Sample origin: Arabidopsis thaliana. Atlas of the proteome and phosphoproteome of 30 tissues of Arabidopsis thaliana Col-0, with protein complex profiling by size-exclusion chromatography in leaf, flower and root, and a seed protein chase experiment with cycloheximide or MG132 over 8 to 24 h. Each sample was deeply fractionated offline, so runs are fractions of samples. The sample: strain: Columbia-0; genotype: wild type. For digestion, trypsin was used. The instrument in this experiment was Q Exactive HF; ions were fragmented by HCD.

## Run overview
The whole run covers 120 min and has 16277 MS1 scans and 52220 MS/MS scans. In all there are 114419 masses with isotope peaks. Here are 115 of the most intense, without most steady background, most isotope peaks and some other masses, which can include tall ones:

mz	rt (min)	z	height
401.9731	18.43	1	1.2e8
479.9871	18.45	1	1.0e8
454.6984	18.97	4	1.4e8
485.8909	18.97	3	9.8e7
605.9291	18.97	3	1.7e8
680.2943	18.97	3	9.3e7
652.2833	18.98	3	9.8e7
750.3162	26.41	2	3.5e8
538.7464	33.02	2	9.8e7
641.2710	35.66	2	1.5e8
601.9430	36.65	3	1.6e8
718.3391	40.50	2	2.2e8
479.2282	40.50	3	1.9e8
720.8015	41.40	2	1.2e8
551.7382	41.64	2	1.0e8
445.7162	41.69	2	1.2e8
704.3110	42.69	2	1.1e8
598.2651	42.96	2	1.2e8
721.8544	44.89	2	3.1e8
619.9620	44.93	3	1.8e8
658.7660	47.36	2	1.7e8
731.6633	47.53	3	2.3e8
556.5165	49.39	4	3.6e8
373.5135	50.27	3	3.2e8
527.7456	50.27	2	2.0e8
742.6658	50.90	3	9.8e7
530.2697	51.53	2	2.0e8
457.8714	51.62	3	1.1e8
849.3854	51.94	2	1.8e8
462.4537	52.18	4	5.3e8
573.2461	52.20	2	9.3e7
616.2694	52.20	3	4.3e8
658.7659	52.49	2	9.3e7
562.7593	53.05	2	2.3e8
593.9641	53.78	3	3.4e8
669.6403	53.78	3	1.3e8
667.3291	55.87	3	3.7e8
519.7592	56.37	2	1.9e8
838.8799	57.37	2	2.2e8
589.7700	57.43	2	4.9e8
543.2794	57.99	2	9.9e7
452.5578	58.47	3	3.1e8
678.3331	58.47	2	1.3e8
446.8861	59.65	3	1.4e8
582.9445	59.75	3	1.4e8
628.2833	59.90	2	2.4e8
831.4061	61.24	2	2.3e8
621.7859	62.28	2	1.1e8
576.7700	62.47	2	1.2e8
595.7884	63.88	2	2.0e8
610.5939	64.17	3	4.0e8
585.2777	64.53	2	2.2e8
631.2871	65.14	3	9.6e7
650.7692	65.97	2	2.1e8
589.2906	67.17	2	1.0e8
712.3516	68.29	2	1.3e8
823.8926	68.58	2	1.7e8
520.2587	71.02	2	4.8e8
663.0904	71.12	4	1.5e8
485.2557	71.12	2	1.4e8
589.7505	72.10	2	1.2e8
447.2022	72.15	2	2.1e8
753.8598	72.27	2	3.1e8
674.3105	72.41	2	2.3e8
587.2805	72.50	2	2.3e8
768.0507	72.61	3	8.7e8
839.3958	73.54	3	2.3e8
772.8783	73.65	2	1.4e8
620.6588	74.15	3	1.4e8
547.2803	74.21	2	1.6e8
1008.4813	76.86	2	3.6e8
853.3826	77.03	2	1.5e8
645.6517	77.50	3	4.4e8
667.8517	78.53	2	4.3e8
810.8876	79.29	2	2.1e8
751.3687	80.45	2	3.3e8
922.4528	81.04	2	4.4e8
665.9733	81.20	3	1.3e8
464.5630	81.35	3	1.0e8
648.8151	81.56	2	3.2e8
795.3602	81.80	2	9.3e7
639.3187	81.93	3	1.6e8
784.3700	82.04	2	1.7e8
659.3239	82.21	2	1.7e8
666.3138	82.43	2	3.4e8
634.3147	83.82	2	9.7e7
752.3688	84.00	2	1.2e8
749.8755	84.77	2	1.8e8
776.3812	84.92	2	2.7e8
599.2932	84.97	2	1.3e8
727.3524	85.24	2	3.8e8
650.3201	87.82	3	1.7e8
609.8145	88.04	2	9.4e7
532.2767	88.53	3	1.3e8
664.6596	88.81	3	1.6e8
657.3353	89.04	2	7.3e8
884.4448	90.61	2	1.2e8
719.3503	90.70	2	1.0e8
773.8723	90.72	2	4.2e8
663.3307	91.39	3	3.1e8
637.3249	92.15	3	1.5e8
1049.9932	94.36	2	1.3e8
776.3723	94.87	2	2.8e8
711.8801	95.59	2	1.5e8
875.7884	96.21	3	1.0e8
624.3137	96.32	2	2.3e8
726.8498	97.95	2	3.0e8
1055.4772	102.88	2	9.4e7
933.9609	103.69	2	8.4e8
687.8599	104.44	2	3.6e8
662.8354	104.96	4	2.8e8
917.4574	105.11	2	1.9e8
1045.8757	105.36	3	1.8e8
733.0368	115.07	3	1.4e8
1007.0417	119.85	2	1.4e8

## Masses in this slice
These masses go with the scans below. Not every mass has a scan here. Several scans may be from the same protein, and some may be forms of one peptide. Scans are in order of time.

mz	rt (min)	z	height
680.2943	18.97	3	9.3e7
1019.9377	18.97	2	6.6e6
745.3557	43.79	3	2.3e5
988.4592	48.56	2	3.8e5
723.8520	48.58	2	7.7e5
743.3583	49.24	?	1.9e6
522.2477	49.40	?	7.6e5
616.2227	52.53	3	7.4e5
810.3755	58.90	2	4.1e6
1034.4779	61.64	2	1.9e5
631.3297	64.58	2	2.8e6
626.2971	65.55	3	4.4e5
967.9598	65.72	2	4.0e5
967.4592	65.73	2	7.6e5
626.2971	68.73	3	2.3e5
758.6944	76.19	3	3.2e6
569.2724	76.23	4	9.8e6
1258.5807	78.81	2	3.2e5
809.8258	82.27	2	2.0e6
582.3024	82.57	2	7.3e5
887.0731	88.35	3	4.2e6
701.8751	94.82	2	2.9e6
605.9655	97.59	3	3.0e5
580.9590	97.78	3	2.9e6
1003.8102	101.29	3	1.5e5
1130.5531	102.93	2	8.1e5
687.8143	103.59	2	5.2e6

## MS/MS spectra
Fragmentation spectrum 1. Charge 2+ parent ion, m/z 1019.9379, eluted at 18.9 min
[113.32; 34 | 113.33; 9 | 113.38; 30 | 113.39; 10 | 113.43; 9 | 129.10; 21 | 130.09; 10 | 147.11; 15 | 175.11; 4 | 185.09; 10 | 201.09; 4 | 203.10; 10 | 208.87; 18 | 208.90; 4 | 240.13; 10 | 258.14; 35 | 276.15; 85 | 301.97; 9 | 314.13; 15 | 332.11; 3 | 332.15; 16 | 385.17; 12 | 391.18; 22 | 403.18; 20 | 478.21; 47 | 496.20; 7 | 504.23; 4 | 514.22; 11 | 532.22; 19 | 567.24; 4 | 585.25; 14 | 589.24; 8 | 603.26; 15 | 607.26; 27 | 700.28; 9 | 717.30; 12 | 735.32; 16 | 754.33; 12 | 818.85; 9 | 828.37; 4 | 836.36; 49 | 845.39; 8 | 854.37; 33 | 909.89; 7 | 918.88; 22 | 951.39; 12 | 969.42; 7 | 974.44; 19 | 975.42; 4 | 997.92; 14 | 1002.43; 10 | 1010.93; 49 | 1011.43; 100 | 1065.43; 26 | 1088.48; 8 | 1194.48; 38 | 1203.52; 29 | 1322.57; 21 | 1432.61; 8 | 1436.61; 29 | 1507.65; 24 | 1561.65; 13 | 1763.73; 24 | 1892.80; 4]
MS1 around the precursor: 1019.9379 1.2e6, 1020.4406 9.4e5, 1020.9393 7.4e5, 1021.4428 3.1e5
Top hit: TTEAEANKENDTQESDEK
Probability: 99%
Fragment assignments: 147.11 -> y1, 276.15 -> y2, 391.18 -> y3, 478.21 -> y4, 607.26 -> y5, 735.32 -> y6, 836.36 -> y7, 951.39 -> y8, 1065.43 -> y9, 1194.48 -> y10, 1322.57 -> y11, 1436.61 -> y12, 1507.65 -> y13, 754.33 -> y13++, 818.85 -> y14++, 854.37 -> y15++, 918.88 -> y16++, 969.42 -> y17++, 203.10 -> b2, 332.15 -> b3, 403.18 -> b4, 532.22 -> b5, 603.26 -> b6, 717.30 -> b7, 845.39 -> b8, 974.44 -> b9, 1088.48 -> b10, 1203.52 -> b11, 1432.61 -> b13, 1561.65 -> b14, 1763.73 -> b16, 129.10 -> y1-H2O, 130.09 -> y1-NH3, 258.14 -> y2-H2O, 589.24 -> y5-H2O, 909.89 -> y16-H2O++, 185.09 -> b2-H2O, 314.13 -> b3-H2O, 385.17 -> b4-H2O, 514.22 -> b5-H2O, 585.25 -> b6-H2O, 700.28 -> b7-NH3, 828.37 -> b8-NH3, 175.11 -> a2, 504.23 -> a5, 1010.93 -> precursor-H2O++, 1011.43 -> precursor-NH3++, 201.09 -> int EA, 332.11 -> int ESD

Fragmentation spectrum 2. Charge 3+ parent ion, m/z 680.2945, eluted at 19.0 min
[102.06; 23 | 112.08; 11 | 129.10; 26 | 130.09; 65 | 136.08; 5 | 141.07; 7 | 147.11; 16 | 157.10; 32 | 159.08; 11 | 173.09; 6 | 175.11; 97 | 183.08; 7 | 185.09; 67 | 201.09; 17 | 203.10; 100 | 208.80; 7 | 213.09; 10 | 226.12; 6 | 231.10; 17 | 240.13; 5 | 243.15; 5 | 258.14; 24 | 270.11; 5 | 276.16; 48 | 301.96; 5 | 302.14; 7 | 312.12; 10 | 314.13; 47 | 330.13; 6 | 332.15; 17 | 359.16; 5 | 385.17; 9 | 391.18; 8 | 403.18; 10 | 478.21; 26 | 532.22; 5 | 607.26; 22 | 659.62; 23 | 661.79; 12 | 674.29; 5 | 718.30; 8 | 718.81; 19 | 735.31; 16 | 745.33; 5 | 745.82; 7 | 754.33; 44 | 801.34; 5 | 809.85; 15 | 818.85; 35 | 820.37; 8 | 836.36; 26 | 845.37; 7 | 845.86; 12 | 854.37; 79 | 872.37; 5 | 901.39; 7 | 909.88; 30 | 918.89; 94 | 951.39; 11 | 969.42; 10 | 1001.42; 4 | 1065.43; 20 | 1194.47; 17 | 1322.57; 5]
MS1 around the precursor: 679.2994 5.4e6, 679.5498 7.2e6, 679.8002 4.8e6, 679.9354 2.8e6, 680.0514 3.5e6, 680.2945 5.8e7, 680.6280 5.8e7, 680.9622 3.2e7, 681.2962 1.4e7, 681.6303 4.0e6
Same neutral mass as scan 1, at another charge and at about the same time. Recurring here: that scan's y9, y10, y11, y13++, y14++, y15++, y16++ and y17++.
Top hit: TTEAEANKENDTQESDEK
Probability: 99%
Fragment assignments: 147.11 -> y1, 276.16 -> y2, 391.18 -> y3, 478.21 -> y4, 607.26 -> y5, 735.31 -> y6, 836.36 -> y7, 951.39 -> y8, 1065.43 -> y9, 1194.47 -> y10, 1322.57 -> y11, 661.79 -> y11++, 718.81 -> y12++, 754.33 -> y13++, 818.85 -> y14++, 854.37 -> y15++, 918.89 -> y16++, 969.42 -> y17++, 203.10 -> b2, 332.15 -> b3, 403.18 -> b4, 532.22 -> b5, 129.10 -> y1-H2O, 130.09 -> y1-NH3, 258.14 -> y2-H2O, 231.10 -> y4-NH3++, 718.30 -> y6-NH3, 359.16 -> y6-H2O++, 745.33 -> y13-H2O++, 745.82 -> y13-NH3++, 809.85 -> y14-H2O++, 845.37 -> y15-H2O++, 845.86 -> y15-NH3++, 909.88 -> y16-H2O++, 185.09 -> b2-H2O, 314.13 -> b3-H2O, 385.17 -> b4-H2O, 175.11 -> a2, 674.29 -> precursor-H2O+++, 173.09 -> int EA-CO, 183.08 -> int EA-H2O, 201.09 -> int EA, 243.15 -> int NK, 302.14 -> int TEA, 312.12 -> int EAE-H2O, 330.13 -> int EAE, 102.06 -> imm E

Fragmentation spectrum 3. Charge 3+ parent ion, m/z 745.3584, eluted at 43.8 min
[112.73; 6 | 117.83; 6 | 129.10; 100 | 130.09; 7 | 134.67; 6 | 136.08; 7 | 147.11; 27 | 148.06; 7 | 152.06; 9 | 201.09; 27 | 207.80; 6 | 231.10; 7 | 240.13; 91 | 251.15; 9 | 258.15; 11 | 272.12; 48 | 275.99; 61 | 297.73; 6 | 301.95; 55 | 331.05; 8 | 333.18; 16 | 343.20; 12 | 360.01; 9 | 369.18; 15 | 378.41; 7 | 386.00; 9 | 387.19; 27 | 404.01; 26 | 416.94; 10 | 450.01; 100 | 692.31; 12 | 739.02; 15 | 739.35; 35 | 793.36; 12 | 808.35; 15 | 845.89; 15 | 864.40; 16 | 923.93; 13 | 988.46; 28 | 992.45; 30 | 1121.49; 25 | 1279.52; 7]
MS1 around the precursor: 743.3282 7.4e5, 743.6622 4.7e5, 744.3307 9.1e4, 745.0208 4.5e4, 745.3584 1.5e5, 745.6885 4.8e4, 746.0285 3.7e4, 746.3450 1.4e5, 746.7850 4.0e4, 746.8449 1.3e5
Top hit: EKEGVTEIAEAEKENNEGEK at M+1
Probability: 90%
Fragment assignments: 147.11 -> y1, 333.18 -> y3, 845.89 -> y15++, 923.93 -> y17++, 988.46 -> y18++, 258.15 -> b2, 387.19 -> b3, 129.10 -> y1-H2O, 130.09 -> y1-NH3, 240.13 -> b2-H2O, 369.18 -> b3-H2O, 739.02 -> precursor-H2O+++, 739.35 -> precursor-NH3+++, 272.12 -> int AEA

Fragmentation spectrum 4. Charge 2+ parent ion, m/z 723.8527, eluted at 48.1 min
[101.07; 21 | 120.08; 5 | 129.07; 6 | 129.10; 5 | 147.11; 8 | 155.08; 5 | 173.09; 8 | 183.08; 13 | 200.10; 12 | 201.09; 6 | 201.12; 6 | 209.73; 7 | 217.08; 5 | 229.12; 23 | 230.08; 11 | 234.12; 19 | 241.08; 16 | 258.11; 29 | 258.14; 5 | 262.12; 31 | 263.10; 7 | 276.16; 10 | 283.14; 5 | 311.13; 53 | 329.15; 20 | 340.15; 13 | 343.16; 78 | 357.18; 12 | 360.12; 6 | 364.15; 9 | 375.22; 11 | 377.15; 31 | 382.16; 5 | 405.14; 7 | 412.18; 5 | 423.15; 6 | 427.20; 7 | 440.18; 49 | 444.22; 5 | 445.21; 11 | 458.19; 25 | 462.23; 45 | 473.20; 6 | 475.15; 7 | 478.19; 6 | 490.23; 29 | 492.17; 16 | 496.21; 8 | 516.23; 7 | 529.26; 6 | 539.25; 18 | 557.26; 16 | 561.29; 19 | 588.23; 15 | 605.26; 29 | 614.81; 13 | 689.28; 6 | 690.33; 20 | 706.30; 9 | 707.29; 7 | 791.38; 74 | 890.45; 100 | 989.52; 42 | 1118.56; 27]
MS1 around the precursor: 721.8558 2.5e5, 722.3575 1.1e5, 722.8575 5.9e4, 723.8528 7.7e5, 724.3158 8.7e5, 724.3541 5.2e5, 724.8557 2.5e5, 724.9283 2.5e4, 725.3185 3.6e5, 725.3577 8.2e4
Top hit: EAQEVVTEADVEK
Probability: 99%
Fragment assignments: 147.11 -> y1, 276.16 -> y2, 375.22 -> y3, 561.29 -> y5, 690.33 -> y6, 791.38 -> y7, 890.45 -> y8, 989.52 -> y9, 1118.56 -> y10, 201.09 -> b2, 329.15 -> b3, 458.19 -> b4, 557.26 -> b5, 129.10 -> y1-H2O, 258.14 -> y2-H2O, 614.81 -> y11-H2O++, 183.08 -> b2-H2O, 311.13 -> b3-H2O, 440.18 -> b4-H2O, 539.25 -> b5-H2O, 173.09 -> a2, 529.26 -> a5, 200.10 -> int AQ, 201.12 -> int VT, 229.12 -> int EV, 258.11 -> int QE, 357.18 -> int QEV, 101.07 -> imm Q

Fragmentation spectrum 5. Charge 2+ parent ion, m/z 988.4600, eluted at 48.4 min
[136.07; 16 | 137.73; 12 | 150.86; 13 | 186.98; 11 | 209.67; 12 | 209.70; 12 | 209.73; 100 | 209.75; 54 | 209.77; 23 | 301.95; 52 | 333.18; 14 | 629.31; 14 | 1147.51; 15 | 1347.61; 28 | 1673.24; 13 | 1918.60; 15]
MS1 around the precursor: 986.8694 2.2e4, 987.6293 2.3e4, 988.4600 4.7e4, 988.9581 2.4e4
Top hit: EGVTEIAEAEKENNEGEK
Probability: 60%
Competing matches: something else, 40%
Fragment assignments: 333.18 -> y3, 1147.51 -> y10, 1347.61 -> y12, 629.31 -> b6

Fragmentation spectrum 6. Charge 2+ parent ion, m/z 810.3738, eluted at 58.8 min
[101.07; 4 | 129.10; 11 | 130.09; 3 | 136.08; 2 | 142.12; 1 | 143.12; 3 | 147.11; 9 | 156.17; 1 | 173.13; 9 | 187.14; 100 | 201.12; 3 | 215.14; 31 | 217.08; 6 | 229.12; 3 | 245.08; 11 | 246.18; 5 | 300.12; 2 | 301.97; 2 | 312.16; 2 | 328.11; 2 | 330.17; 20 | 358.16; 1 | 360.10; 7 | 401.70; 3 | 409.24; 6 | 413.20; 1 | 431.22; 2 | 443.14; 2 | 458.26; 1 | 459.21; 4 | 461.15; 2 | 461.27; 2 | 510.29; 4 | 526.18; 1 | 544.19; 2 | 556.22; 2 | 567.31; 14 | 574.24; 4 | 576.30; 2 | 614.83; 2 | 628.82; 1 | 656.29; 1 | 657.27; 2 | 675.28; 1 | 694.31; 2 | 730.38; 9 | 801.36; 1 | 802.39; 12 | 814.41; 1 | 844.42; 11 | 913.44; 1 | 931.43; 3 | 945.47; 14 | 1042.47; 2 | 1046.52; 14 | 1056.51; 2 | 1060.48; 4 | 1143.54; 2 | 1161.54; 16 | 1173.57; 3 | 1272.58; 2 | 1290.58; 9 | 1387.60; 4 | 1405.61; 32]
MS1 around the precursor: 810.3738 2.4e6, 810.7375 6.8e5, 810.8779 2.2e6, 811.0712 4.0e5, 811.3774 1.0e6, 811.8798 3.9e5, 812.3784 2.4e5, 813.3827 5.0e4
Top hit: TLDEDTTNYGTYVK
Probability: 99%
Fragment assignments: 147.11 -> y1, 246.18 -> y2, 409.24 -> y3, 510.29 -> y4, 567.31 -> y5, 730.38 -> y6, 844.42 -> y7, 945.47 -> y8, 1046.52 -> y9, 1161.54 -> y10, 1290.58 -> y11, 1405.61 -> y12, 215.14 -> b2, 330.17 -> b3, 459.21 -> b4, 574.24 -> b5, 675.28 -> b6, 129.10 -> y1-H2O, 130.09 -> y1-NH3, 1143.54 -> y10-H2O, 1272.58 -> y11-H2O, 1387.60 -> y12-H2O, 694.31 -> y12-H2O++, 312.16 -> b3-H2O, 657.27 -> b6-H2O, 187.14 -> a2, 431.22 -> a4, 201.12 -> int LD-CO, 217.08 -> int DT, 229.12 -> int LD, 245.08 -> int DE, 358.16 -> int LDE, 360.10 -> int DED, 461.15 -> int DEDT, 136.08 -> imm Y

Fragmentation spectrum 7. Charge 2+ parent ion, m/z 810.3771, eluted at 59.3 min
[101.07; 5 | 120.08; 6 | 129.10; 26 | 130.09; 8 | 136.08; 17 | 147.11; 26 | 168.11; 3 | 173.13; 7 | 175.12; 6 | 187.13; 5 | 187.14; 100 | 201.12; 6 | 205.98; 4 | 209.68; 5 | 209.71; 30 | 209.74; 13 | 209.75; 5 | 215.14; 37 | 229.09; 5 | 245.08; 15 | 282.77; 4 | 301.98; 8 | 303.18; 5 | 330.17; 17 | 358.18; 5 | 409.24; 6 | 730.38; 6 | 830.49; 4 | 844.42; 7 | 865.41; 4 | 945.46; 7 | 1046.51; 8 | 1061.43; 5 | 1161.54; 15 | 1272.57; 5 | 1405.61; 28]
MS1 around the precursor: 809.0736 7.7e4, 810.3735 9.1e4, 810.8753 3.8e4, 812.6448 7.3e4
The same precursor as scan 6. Recurring here: scan 6's y1, y3, y6, y7, y8, y9, y10 and y12.
Top hit: TLDEDTTNYGTYVK
Probability: 99%
Fragment assignments: 147.11 -> y1, 409.24 -> y3, 730.38 -> y6, 844.42 -> y7, 945.46 -> y8, 1046.51 -> y9, 1161.54 -> y10, 1405.61 -> y12, 215.14 -> b2, 330.17 -> b3, 129.10 -> y1-H2O, 130.09 -> y1-NH3, 1272.57 -> y11-H2O, 187.14 -> a2, 245.08 -> int DE, 136.08 -> imm Y

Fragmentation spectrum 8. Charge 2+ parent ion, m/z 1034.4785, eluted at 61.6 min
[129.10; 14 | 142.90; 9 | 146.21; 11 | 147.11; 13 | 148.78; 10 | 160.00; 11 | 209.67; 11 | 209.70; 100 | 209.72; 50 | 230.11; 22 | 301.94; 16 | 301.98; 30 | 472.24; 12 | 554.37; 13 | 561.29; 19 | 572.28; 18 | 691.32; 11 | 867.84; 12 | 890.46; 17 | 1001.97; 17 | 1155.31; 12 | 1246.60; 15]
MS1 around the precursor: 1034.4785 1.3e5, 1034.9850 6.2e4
Top hit: DTEM[+15.9949]KEAQEVVTEADVEK at M+1
Probability: 60%
Competing matches: something else, 40%
Fragment assignments: 147.11 -> y1, 561.29 -> y5, 890.46 -> y8, 1246.60 -> y11, 129.10 -> y1-H2O, 472.24 -> y4-H2O

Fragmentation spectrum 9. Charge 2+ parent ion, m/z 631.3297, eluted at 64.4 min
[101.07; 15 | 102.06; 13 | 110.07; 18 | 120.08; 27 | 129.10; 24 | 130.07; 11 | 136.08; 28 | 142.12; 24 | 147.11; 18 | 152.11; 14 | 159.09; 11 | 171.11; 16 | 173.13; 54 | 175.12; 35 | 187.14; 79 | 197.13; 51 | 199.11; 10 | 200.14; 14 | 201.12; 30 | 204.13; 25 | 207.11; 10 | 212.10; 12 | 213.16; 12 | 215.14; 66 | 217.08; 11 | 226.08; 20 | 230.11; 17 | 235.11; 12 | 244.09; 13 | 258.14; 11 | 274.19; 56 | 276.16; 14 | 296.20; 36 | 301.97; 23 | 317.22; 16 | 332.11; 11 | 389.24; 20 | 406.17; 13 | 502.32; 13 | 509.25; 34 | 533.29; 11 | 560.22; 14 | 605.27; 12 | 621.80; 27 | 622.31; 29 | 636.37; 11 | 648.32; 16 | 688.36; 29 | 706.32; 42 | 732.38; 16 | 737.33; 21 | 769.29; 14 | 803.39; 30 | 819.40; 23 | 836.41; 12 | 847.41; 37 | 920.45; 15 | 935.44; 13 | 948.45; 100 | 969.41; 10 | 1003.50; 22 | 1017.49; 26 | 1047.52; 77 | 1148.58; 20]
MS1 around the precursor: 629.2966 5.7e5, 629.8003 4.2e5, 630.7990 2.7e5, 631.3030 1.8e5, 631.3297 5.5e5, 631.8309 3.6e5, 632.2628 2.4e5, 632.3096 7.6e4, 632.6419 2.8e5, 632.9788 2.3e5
Top hit: LTVTDDDIIEK
Probability: 99%
Fragment assignments: 147.11 -> y1, 276.16 -> y2, 389.24 -> y3, 502.32 -> y4, 732.38 -> y6, 847.41 -> y7, 948.45 -> y8, 1047.52 -> y9, 1148.58 -> y10, 215.14 -> b2, 129.10 -> y1-H2O, 258.14 -> y2-H2O, 197.13 -> b2-H2O, 296.20 -> b3-H2O, 187.14 -> a2, 332.11 -> int TDD, 102.06 -> imm E

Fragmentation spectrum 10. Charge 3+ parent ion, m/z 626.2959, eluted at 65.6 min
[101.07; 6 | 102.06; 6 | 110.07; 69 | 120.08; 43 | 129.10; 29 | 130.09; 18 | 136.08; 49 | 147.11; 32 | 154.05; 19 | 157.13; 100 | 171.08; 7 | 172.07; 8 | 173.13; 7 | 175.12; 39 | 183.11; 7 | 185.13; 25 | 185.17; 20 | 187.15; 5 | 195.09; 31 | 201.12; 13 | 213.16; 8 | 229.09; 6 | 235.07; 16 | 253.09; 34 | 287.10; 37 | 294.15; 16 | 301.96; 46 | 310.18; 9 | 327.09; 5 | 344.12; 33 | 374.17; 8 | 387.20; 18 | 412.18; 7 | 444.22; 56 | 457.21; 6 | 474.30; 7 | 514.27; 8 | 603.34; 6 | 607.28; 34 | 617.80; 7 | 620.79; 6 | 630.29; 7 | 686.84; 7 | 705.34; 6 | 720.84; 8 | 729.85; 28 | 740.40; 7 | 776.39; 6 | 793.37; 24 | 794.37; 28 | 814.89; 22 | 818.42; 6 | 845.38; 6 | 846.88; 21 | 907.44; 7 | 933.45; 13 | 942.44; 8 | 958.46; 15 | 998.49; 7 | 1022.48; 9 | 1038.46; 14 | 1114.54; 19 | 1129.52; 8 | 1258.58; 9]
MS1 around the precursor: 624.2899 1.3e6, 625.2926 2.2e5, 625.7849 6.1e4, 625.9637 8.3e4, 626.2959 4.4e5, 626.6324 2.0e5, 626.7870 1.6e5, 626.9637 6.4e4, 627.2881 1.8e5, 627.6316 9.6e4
Top hit: AISM[+15.9949]SLEMEEHESVLR
Probability: 99%
Fragment assignments: 175.12 -> y1, 474.30 -> y4, 603.34 -> y5, 740.40 -> y6, 998.49 -> y8, 1129.52 -> y9, 1258.58 -> y10, 729.85 -> y12++, 846.88 -> y14++, 185.13 -> b2, 620.79 -> y10-H2O++, 720.84 -> y12-H2O++, 794.37 -> y13-H2O++, 814.89 -> y14-CH4SO++, 157.13 -> a2, 374.17 -> int LEM, 102.06 -> imm E, 110.07 -> imm H

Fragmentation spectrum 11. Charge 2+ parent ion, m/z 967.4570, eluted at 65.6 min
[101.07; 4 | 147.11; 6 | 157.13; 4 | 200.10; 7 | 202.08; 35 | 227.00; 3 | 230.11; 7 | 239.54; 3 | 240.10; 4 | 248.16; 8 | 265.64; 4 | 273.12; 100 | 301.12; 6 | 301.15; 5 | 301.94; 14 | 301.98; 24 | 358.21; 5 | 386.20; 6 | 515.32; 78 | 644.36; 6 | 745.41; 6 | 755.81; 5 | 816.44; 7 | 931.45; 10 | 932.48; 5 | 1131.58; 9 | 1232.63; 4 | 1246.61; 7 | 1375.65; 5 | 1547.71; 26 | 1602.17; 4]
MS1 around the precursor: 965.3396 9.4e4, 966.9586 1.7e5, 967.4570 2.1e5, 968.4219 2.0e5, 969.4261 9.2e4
Top hit: SNALGDEDSLDATEPGLTK at M+1
Probability: 99%
Fragment assignments: 147.11 -> y1, 248.16 -> y2, 515.32 -> y5, 644.36 -> y6, 745.41 -> y7, 816.44 -> y8, 1131.58 -> y11, 1246.61 -> y12, 1375.65 -> y13, 1547.71 -> y15, 202.08 -> b2, 273.12 -> b3, 386.20 -> b4, 358.21 -> a4

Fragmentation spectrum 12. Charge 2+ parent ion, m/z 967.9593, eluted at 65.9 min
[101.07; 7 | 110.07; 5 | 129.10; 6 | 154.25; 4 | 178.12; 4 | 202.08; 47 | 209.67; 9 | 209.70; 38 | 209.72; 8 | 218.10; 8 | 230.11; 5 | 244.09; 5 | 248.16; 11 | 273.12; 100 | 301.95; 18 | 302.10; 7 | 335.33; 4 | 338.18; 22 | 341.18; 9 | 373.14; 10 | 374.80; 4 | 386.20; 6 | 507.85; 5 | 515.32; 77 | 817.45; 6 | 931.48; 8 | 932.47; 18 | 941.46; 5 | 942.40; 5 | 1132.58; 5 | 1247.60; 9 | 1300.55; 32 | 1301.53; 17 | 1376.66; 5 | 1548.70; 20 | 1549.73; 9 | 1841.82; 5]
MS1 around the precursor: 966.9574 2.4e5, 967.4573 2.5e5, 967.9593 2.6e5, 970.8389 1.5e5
Top hit: SNALGDEDSLDATEPGLTK at M+2
Probability: 90%
Fragment assignments: 248.16 -> y2, 515.32 -> y5, 931.48 -> y9, 202.08 -> b2, 273.12 -> b3, 386.20 -> b4, 129.10 -> y1-H2O, 302.10 -> int GDE

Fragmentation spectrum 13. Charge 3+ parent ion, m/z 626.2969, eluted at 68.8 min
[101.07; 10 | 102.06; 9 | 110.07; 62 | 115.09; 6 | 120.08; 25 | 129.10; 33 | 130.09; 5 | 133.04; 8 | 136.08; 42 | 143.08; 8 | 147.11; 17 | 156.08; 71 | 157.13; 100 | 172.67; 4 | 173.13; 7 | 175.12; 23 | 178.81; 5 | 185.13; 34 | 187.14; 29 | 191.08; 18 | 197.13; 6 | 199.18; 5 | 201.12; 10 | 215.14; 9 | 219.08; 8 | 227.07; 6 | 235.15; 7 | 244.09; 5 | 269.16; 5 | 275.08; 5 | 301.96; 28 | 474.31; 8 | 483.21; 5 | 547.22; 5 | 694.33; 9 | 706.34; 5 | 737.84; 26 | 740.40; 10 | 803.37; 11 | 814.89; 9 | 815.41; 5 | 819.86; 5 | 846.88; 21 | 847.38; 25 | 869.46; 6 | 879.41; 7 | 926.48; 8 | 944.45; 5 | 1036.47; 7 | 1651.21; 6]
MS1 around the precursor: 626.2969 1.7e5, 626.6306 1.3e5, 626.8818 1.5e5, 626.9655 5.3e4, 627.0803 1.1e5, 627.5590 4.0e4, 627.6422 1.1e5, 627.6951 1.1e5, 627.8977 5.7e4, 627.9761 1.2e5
The same precursor as scan 10, but 3 min later. A modification may sit on another residue here, which would move the fragments between the two sites. Shared peaks include scan 10's b2, y1, y4, y6 and y14++.
Top hit: AISMSLEM[+15.9949]EEHESVLR
Probability: 99%
Fragment assignments: 175.12 -> y1, 474.31 -> y4, 740.40 -> y6, 869.46 -> y7, 694.33 -> y11++, 737.84 -> y12++, 803.37 -> y13++, 846.88 -> y14++, 185.13 -> b2, 814.89 -> y14-CH4SO++, 157.13 -> a2, 102.06 -> imm E, 110.07 -> imm H, 847.38 -> y14++ isotope

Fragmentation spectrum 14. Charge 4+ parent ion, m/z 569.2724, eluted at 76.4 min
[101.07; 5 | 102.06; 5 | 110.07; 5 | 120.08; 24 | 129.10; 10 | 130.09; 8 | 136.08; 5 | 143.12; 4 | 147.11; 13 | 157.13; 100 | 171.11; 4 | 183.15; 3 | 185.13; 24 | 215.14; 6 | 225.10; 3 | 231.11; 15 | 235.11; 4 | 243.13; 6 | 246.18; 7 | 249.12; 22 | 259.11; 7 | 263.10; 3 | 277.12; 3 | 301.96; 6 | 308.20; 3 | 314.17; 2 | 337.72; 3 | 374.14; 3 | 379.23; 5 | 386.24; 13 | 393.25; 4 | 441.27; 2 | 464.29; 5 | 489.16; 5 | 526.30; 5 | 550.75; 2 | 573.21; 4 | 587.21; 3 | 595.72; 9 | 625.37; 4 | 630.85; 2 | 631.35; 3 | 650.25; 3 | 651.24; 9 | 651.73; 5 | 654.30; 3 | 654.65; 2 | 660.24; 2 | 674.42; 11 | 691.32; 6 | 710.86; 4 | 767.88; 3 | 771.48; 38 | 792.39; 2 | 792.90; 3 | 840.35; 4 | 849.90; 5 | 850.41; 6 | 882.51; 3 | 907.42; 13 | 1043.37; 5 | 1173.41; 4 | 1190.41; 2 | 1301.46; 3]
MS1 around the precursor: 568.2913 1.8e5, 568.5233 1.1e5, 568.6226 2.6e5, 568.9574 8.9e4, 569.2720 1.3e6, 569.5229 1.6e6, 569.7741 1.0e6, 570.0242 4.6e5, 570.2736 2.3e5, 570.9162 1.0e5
Top hit: AIEFDDYC[+57.0215]HSHQPPIAFVK
Probability: 99%
Fragment assignments: 147.11 -> y1, 246.18 -> y2, 393.25 -> y3, 464.29 -> y4, 674.42 -> y6, 337.72 -> y6++, 771.48 -> y7, 386.24 -> y7++, 630.85 -> y11++, 710.86 -> y12++, 792.39 -> y13++, 907.42 -> y15++, 654.30 -> y16+++, 185.13 -> b2, 314.17 -> b3, 129.10 -> y1-H2O, 130.09 -> y1-NH3, 882.51 -> y8-NH3, 840.35 -> b14-H2O++, 157.13 -> a2, 215.14 -> int IE-CO, 225.10 -> int HS, 235.11 -> int FD-CO, 243.13 -> int IE, 249.12 -> int EF-CO, 259.11 -> int EF-H2O, 263.10 -> int FD, 277.12 -> int EF, 308.20 -> int PPI, 379.23 -> int PPIA, 526.30 -> int PPIAF, 625.37 -> int PPIAFV, 101.07 -> imm Q, 102.06 -> imm E, 110.07 -> imm H, 120.08 -> imm F, 136.08 -> imm Y, 631.35 -> y11++ isotope

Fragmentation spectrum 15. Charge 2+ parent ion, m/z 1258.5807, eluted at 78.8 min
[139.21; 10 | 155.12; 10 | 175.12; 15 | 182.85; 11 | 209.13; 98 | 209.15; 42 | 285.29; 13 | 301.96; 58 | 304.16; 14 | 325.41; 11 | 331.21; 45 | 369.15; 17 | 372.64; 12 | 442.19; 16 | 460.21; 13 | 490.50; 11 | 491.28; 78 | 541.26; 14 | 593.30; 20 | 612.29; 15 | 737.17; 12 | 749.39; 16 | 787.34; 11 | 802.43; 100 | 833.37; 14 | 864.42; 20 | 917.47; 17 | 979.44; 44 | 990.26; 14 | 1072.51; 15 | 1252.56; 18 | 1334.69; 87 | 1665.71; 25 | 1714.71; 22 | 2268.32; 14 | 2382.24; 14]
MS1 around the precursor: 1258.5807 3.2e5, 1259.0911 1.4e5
Top hit: no peptide assigned

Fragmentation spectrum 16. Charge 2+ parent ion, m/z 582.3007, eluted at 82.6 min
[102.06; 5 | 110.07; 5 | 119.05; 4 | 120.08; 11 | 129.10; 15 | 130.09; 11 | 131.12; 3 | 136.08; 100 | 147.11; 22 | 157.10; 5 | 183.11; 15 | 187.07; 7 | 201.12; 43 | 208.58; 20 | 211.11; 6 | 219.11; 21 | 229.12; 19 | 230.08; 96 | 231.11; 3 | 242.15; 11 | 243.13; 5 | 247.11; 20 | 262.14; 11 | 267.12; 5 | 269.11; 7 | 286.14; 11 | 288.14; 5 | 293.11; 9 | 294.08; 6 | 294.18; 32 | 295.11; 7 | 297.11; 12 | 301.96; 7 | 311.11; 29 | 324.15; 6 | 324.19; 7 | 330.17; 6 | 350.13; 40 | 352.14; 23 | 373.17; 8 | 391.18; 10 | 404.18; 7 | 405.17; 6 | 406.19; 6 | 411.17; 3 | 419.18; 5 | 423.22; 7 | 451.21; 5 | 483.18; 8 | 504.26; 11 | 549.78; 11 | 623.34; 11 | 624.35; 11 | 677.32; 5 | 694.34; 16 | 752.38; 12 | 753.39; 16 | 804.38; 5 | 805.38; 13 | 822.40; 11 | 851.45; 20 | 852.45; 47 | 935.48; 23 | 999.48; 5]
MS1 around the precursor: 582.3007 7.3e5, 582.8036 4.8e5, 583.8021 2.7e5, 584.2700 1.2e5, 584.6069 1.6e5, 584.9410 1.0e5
Top hit: EVLQW[+3.9949]LEDK
Probability: 90%
Fragment assignments: 147.11 -> y1, 262.14 -> y2, 391.18 -> y3, 504.26 -> y4, 694.34 -> y5, 822.40 -> y6, 935.48 -> y7, 229.12 -> b2, 129.10 -> y1-H2O, 130.09 -> y1-NH3, 373.17 -> y3-H2O, 677.32 -> y5-NH3, 805.38 -> y6-NH3, 211.11 -> b2-H2O, 324.19 -> b3-H2O, 999.48 -> b8-H2O, 102.06 -> a1, 201.12 -> a2

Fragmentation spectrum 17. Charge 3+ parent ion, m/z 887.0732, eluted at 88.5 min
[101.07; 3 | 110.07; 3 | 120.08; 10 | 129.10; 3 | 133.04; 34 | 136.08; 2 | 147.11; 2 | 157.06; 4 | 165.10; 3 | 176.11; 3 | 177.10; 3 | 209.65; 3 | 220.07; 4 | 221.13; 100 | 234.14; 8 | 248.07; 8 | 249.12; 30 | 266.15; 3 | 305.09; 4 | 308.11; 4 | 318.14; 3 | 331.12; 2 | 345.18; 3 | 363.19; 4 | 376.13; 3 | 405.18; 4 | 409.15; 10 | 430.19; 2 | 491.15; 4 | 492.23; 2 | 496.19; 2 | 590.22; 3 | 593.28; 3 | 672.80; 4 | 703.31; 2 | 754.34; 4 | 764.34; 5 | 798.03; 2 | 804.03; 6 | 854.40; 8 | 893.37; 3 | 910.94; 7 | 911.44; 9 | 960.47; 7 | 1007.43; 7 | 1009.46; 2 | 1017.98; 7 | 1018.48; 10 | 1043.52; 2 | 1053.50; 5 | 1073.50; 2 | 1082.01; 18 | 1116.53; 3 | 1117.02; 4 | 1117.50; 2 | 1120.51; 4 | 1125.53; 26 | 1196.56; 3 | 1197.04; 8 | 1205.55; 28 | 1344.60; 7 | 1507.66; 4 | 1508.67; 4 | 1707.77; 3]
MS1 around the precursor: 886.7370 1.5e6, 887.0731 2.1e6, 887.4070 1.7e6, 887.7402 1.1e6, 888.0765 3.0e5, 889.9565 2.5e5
Top hit: TFC[+57.0215]SGADVLSLYHSINEGNTEESK at M+1
Probability: 99%
Fragment assignments: 147.11 -> y1, 234.14 -> y2, 363.19 -> y3, 492.23 -> y4, 593.28 -> y5, 764.34 -> y7, 893.37 -> y8, 1007.43 -> y9, 1120.51 -> y10, 1344.60 -> y12, 672.80 -> y12++, 1507.66 -> y13, 754.34 -> y13++, 1707.77 -> y15, 854.40 -> y15++, 910.94 -> y16++, 960.47 -> y17++, 1017.98 -> y18++, 1053.50 -> y19++, 1082.01 -> y20++, 1125.53 -> y21++, 1205.55 -> y22++, 804.03 -> y22+++, 249.12 -> b2, 409.15 -> b3, 496.19 -> b4, 129.10 -> y1-H2O, 345.18 -> y3-H2O, 1009.46 -> y18-NH3++, 1073.50 -> y20-NH3++, 1116.53 -> y21-H2O++, 1117.02 -> y21-NH3++, 1197.04 -> y22-NH3++, 221.13 -> a2, 220.07 -> int C[+57.0215]S-CO, 248.07 -> int C[+57.0215]S, 305.09 -> int C[+57.0215]SG, 308.11 -> int FC[+57.0215], 331.12 -> int SGAD, 376.13 -> int C[+57.0215]SGA, 110.07 -> imm H, 120.08 -> imm F, 133.04 -> imm C(cam), 136.08 -> imm Y, 911.44 -> y16++ isotope, 1018.48 -> y18++ isotope, 1508.67 -> y13 isotope

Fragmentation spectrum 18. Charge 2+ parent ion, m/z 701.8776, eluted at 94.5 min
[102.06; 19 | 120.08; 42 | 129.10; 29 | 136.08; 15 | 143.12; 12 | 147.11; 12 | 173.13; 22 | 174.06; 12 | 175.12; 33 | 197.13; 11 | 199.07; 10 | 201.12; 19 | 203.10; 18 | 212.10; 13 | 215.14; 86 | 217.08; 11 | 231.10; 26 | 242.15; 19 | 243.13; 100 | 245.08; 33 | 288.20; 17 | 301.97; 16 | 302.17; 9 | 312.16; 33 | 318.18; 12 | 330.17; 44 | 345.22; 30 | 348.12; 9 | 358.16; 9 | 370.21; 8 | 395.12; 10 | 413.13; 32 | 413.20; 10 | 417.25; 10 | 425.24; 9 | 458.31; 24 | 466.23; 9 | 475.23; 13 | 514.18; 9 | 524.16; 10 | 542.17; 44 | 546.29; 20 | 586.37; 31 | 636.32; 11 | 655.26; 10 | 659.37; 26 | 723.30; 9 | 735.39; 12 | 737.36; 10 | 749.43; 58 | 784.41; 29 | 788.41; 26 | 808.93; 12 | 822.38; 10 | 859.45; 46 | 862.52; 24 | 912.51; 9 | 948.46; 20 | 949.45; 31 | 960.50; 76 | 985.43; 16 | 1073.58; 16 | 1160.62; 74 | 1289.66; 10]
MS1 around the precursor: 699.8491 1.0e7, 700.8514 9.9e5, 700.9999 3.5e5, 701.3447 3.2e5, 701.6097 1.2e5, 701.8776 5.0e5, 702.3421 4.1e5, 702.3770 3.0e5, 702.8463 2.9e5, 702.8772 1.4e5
Top hit: IESLTAEIEELR
Probability: 99%
Fragment assignments: 175.12 -> y1, 288.20 -> y2, 417.25 -> y3, 546.29 -> y4, 659.37 -> y5, 788.41 -> y6, 859.45 -> y7, 960.50 -> y8, 1073.58 -> y9, 1160.62 -> y10, 1289.66 -> y11, 243.13 -> b2, 330.17 -> b3, 312.16 -> b3-H2O, 425.24 -> b4-H2O, 215.14 -> a2, 302.17 -> a3, 173.13 -> int SL-CO, 199.07 -> int ES-H2O, 201.12 -> int SL, 217.08 -> int ES, 102.06 -> imm E

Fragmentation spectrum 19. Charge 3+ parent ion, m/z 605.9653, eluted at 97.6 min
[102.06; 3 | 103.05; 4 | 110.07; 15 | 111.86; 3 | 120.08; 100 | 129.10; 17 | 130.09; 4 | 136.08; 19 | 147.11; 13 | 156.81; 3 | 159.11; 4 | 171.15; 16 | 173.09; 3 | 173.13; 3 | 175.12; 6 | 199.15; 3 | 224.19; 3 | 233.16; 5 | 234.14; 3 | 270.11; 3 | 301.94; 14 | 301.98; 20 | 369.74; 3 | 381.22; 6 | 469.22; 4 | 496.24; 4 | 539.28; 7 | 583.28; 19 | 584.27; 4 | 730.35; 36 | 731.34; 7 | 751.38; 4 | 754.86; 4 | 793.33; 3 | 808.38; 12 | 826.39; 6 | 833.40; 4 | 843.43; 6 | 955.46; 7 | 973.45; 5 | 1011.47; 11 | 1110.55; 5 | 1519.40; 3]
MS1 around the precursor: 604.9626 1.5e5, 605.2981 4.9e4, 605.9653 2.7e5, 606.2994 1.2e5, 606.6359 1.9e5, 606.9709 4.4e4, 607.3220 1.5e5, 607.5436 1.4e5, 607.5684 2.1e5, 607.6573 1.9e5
Top hit: EALKDPGDFLFSDFSK
Probability: 99%
Fragment assignments: 147.11 -> y1, 234.14 -> y2, 381.22 -> y3, 496.24 -> y4, 583.28 -> y5, 730.35 -> y6, 843.43 -> y7, 826.39 -> b8, 973.45 -> b9, 129.10 -> y1-H2O, 130.09 -> y1-NH3, 539.28 -> b5-H2O, 808.38 -> b8-H2O, 955.46 -> b9-H2O, 102.06 -> a1, 173.09 -> a2, 270.11 -> int DPG, 120.08 -> imm F

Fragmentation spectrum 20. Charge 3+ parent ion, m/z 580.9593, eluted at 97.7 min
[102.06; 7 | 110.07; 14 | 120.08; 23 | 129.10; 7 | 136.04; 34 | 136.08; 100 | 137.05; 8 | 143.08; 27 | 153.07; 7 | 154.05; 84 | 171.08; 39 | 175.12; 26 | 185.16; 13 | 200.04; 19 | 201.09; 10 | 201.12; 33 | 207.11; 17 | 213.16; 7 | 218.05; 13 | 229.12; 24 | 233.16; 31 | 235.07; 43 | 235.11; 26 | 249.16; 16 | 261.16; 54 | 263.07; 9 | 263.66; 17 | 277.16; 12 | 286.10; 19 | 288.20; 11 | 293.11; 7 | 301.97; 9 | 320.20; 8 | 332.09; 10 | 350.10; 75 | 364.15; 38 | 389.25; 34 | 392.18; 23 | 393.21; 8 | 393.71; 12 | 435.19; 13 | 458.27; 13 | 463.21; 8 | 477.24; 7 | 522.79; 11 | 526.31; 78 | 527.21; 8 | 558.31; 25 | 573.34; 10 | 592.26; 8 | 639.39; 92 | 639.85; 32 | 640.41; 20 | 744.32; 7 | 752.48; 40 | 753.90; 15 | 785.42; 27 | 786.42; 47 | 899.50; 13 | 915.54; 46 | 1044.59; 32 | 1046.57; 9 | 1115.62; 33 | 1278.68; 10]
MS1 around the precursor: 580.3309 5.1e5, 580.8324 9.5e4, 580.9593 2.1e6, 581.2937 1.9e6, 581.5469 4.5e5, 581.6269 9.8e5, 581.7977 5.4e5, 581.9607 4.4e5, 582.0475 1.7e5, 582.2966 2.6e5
Top hit: SM[+15.9949]DLYAEYILHTLR
Probability: 99%
Fragment assignments: 175.12 -> y1, 288.20 -> y2, 389.25 -> y3, 526.31 -> y4, 263.66 -> y4++, 639.39 -> y5, 320.20 -> y5++, 752.48 -> y6, 915.54 -> y7, 458.27 -> y7++, 1044.59 -> y8, 522.79 -> y8++, 1115.62 -> y9, 558.31 -> y9++, 1278.68 -> y10, 639.85 -> y10++, 753.90 -> y12++, 235.07 -> b2, 350.10 -> b3, 171.08 -> b2-CH4SO, 286.10 -> b3-CH4SO, 332.09 -> b3-H2O, 201.09 -> int AE, 201.12 -> int DL-CO, 207.11 -> int YA-CO, 229.12 -> int DL, 235.11 -> int YA, 249.16 -> int LY-CO, 263.07 -> int M[+15.9949]D, 277.16 -> int LY, 293.11 -> int EY, 364.15 -> int YAE, 392.18 -> int DLY, 463.21 -> int DLYA, 527.21 -> int YAEY, 102.06 -> imm E, 110.07 -> imm H, 136.08 -> imm Y

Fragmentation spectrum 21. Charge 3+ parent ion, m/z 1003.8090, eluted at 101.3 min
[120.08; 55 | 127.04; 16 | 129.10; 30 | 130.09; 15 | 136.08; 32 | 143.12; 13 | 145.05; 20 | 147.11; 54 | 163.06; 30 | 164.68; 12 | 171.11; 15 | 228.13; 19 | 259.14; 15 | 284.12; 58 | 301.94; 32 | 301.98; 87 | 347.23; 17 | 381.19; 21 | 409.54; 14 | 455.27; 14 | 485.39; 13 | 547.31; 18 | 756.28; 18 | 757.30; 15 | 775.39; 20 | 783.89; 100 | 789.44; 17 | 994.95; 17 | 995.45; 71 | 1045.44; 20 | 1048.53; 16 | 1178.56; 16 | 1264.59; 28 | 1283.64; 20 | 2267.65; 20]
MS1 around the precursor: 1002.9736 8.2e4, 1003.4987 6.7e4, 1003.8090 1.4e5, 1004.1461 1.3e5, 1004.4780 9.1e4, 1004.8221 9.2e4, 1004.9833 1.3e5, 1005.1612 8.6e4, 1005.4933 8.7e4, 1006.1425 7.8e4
Top hit: LM[+15.9949]EGDDTGPINIGNPGEFTM[+15.9949]VELAETVK
Probability: 90%
Fragment assignments: 147.11 -> y1, 347.23 -> y3, 547.31 -> y5, 789.44 -> y7, 1283.64 -> y11, 783.89 -> y14++, 1045.44 -> b10, 129.10 -> y1-H2O, 130.09 -> y1-NH3, 775.39 -> y14-NH3++, 284.12 -> int PGE, 120.08 -> imm F

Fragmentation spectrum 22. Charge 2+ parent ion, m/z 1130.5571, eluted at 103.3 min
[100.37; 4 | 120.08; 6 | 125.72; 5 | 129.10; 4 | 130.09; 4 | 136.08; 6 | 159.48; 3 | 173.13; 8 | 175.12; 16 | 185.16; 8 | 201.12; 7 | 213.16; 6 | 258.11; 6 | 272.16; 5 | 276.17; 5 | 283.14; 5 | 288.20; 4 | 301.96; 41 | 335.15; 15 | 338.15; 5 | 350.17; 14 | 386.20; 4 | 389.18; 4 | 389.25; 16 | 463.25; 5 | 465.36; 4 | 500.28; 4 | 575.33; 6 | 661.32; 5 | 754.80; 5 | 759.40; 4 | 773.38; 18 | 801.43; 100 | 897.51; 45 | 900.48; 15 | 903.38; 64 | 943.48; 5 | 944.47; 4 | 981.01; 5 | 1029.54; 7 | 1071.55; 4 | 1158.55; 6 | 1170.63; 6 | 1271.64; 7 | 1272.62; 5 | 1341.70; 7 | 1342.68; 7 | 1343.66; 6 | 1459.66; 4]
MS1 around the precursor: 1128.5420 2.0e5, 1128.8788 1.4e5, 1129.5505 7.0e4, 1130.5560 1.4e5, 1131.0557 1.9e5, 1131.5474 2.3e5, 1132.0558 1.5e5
Top hit: SLAELM[+15.9949]QEANQEVPEWLTR
Probability: 90%
Fragment assignments: 175.12 -> y1, 276.17 -> y2, 389.25 -> y3, 575.33 -> y4, 801.43 -> y6, 900.48 -> y7, 1029.54 -> y8, 1271.64 -> y10, 1342.68 -> y11, 201.12 -> b2, 272.16 -> b3, 661.32 -> b6, 1459.66 -> b13, 173.13 -> a2, 389.18 -> int LM[+15.9949]Q

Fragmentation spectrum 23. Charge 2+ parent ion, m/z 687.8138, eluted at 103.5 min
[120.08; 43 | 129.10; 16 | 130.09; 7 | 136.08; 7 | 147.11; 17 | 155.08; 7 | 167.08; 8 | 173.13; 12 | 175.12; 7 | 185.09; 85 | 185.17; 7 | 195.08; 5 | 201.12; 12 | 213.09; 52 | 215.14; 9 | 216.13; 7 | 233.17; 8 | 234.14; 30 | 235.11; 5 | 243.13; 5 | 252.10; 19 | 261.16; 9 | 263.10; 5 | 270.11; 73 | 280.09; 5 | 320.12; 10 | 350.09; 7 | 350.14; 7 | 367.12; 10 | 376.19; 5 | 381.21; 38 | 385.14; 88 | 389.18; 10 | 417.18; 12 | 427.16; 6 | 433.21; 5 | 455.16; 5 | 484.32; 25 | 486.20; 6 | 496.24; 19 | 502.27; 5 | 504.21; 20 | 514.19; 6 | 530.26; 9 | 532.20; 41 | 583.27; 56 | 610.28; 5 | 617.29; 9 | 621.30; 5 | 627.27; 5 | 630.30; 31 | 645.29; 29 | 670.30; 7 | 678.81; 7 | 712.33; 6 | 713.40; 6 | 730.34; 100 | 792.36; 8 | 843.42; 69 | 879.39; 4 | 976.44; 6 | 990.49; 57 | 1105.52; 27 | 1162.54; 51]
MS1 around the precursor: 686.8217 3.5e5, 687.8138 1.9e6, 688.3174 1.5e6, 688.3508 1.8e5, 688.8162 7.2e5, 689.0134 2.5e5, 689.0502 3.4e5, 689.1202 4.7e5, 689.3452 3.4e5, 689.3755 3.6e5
Compared with scan 19, this peptide measures about 441.26 Da lighter. Recurring here: that scan's y1, y2, y3, y4, y5, y6 and y7. Shifted by that mass: that scan's b8 to 385.14 (b4 here), b9 to 532.20 (b5 here).
Top hit: DPGDFLFSDFSK
Probability: 99%
Fragment assignments: 147.11 -> y1, 234.14 -> y2, 381.21 -> y3, 496.24 -> y4, 583.27 -> y5, 730.34 -> y6, 843.42 -> y7, 990.49 -> y8, 1105.52 -> y9, 1162.54 -> y10, 630.30 -> y11++, 213.09 -> b2, 270.11 -> b3, 385.14 -> b4, 532.20 -> b5, 645.29 -> b6, 792.36 -> b7, 879.39 -> b8, 129.10 -> y1-H2O, 130.09 -> y1-NH3, 216.13 -> y2-H2O, 712.33 -> y6-H2O, 621.30 -> y11-H2O++, 195.08 -> b2-H2O, 252.10 -> b3-H2O, 367.12 -> b4-H2O, 514.19 -> b5-H2O, 627.27 -> b6-H2O, 185.09 -> a2, 504.21 -> a5, 617.29 -> a6, 678.81 -> precursor-H2O++, 155.08 -> int PG, 233.17 -> int FL-CO, 235.11 -> int FS, 261.16 -> int FL, 263.10 -> int DF, 320.12 -> int GDF, 376.19 -> int DFL, 417.18 -> int PGDF, 433.21 -> int GDFL, 530.26 -> int PGDFL, 120.08 -> imm F

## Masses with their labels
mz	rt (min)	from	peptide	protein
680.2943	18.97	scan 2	TTEAEANKENDTQESDEK	MBD10
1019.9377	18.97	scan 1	TTEAEANKENDTQESDEK	MBD10
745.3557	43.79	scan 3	EKEGVTEIAEAEKENNEGEK at M+1	MBD10
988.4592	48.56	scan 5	EGVTEIAEAEKENNEGEK (uncertain)	MBD10, if the peptide is right
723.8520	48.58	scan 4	EAQEVVTEADVEK	MBD10
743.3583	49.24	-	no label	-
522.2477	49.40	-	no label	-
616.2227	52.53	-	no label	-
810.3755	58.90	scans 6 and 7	TLDEDTTNYGTYVK	UBA1
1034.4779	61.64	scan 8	DTEM[+15.9949]KEAQEVVTEADVEK at M+1 (uncertain)	MBD10, if the peptide is right
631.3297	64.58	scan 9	LTVTDDDIIEK	UBA1
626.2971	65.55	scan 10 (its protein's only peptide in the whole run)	AISM[+15.9949]SLEMEEHESVLR	PUX9 (rests on one peptide)
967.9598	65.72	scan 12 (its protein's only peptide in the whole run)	SNALGDEDSLDATEPGLTK at M+2	HUA2 (rests on one peptide)
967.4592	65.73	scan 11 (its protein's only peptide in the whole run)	SNALGDEDSLDATEPGLTK at M+1	HUA2 (rests on one peptide)
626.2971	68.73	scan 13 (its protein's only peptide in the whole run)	AISMSLEM[+15.9949]EEHESVLR	PUX9 (rests on one peptide)
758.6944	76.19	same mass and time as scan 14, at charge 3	AIEFDDYC[+57.0215]HSHQPPIAFVK	UBA1
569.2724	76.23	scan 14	AIEFDDYC[+57.0215]HSHQPPIAFVK	UBA1
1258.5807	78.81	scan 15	no label	-
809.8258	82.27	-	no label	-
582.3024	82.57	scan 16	EVLQW[+3.9949]LEDK	UBA1
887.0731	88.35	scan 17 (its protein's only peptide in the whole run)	TFC[+57.0215]SGADVLSLYHSINEGNTEESK at M+1	hypothetical protein (A0A7G2F3W2) (rests on one peptide)
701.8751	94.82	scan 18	IESLTAEIEELR	PMD2
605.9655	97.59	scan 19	EALKDPGDFLFSDFSK	UBA1
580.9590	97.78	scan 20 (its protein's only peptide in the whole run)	SM[+15.9949]DLYAEYILHTLR	PPA5 (or a close relative) (rests on one peptide)
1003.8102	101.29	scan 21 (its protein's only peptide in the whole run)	LM[+15.9949]EGDDTGPINIGNPGEFTM[+15.9949]VELAETVK	UXS5 (rests on one peptide)
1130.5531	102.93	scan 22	SLAELM[+15.9949]QEANQEVPEWLTR	RH11
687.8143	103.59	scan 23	DPGDFLFSDFSK	UBA1

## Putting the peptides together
- Scans 1, 2, 3 and 4: 3 peptides of Methyl-CpG-binding domain-containing protein 10 (MBD10, Q9XI36). These scans cover residues 144-163, 248-260 and 309-326 of its 384 residues. Scans 5 and 8 may belong here too.
- Scans 6, 7, 9, 14, 16, 19 and 23: 6 peptides of Ubiquitin-activating enzyme E1 1 (UBA1, P93028). These scans cover residues 195-213, 301-314, 334-349, 524-534 and 999-1007 of its 1080 residues.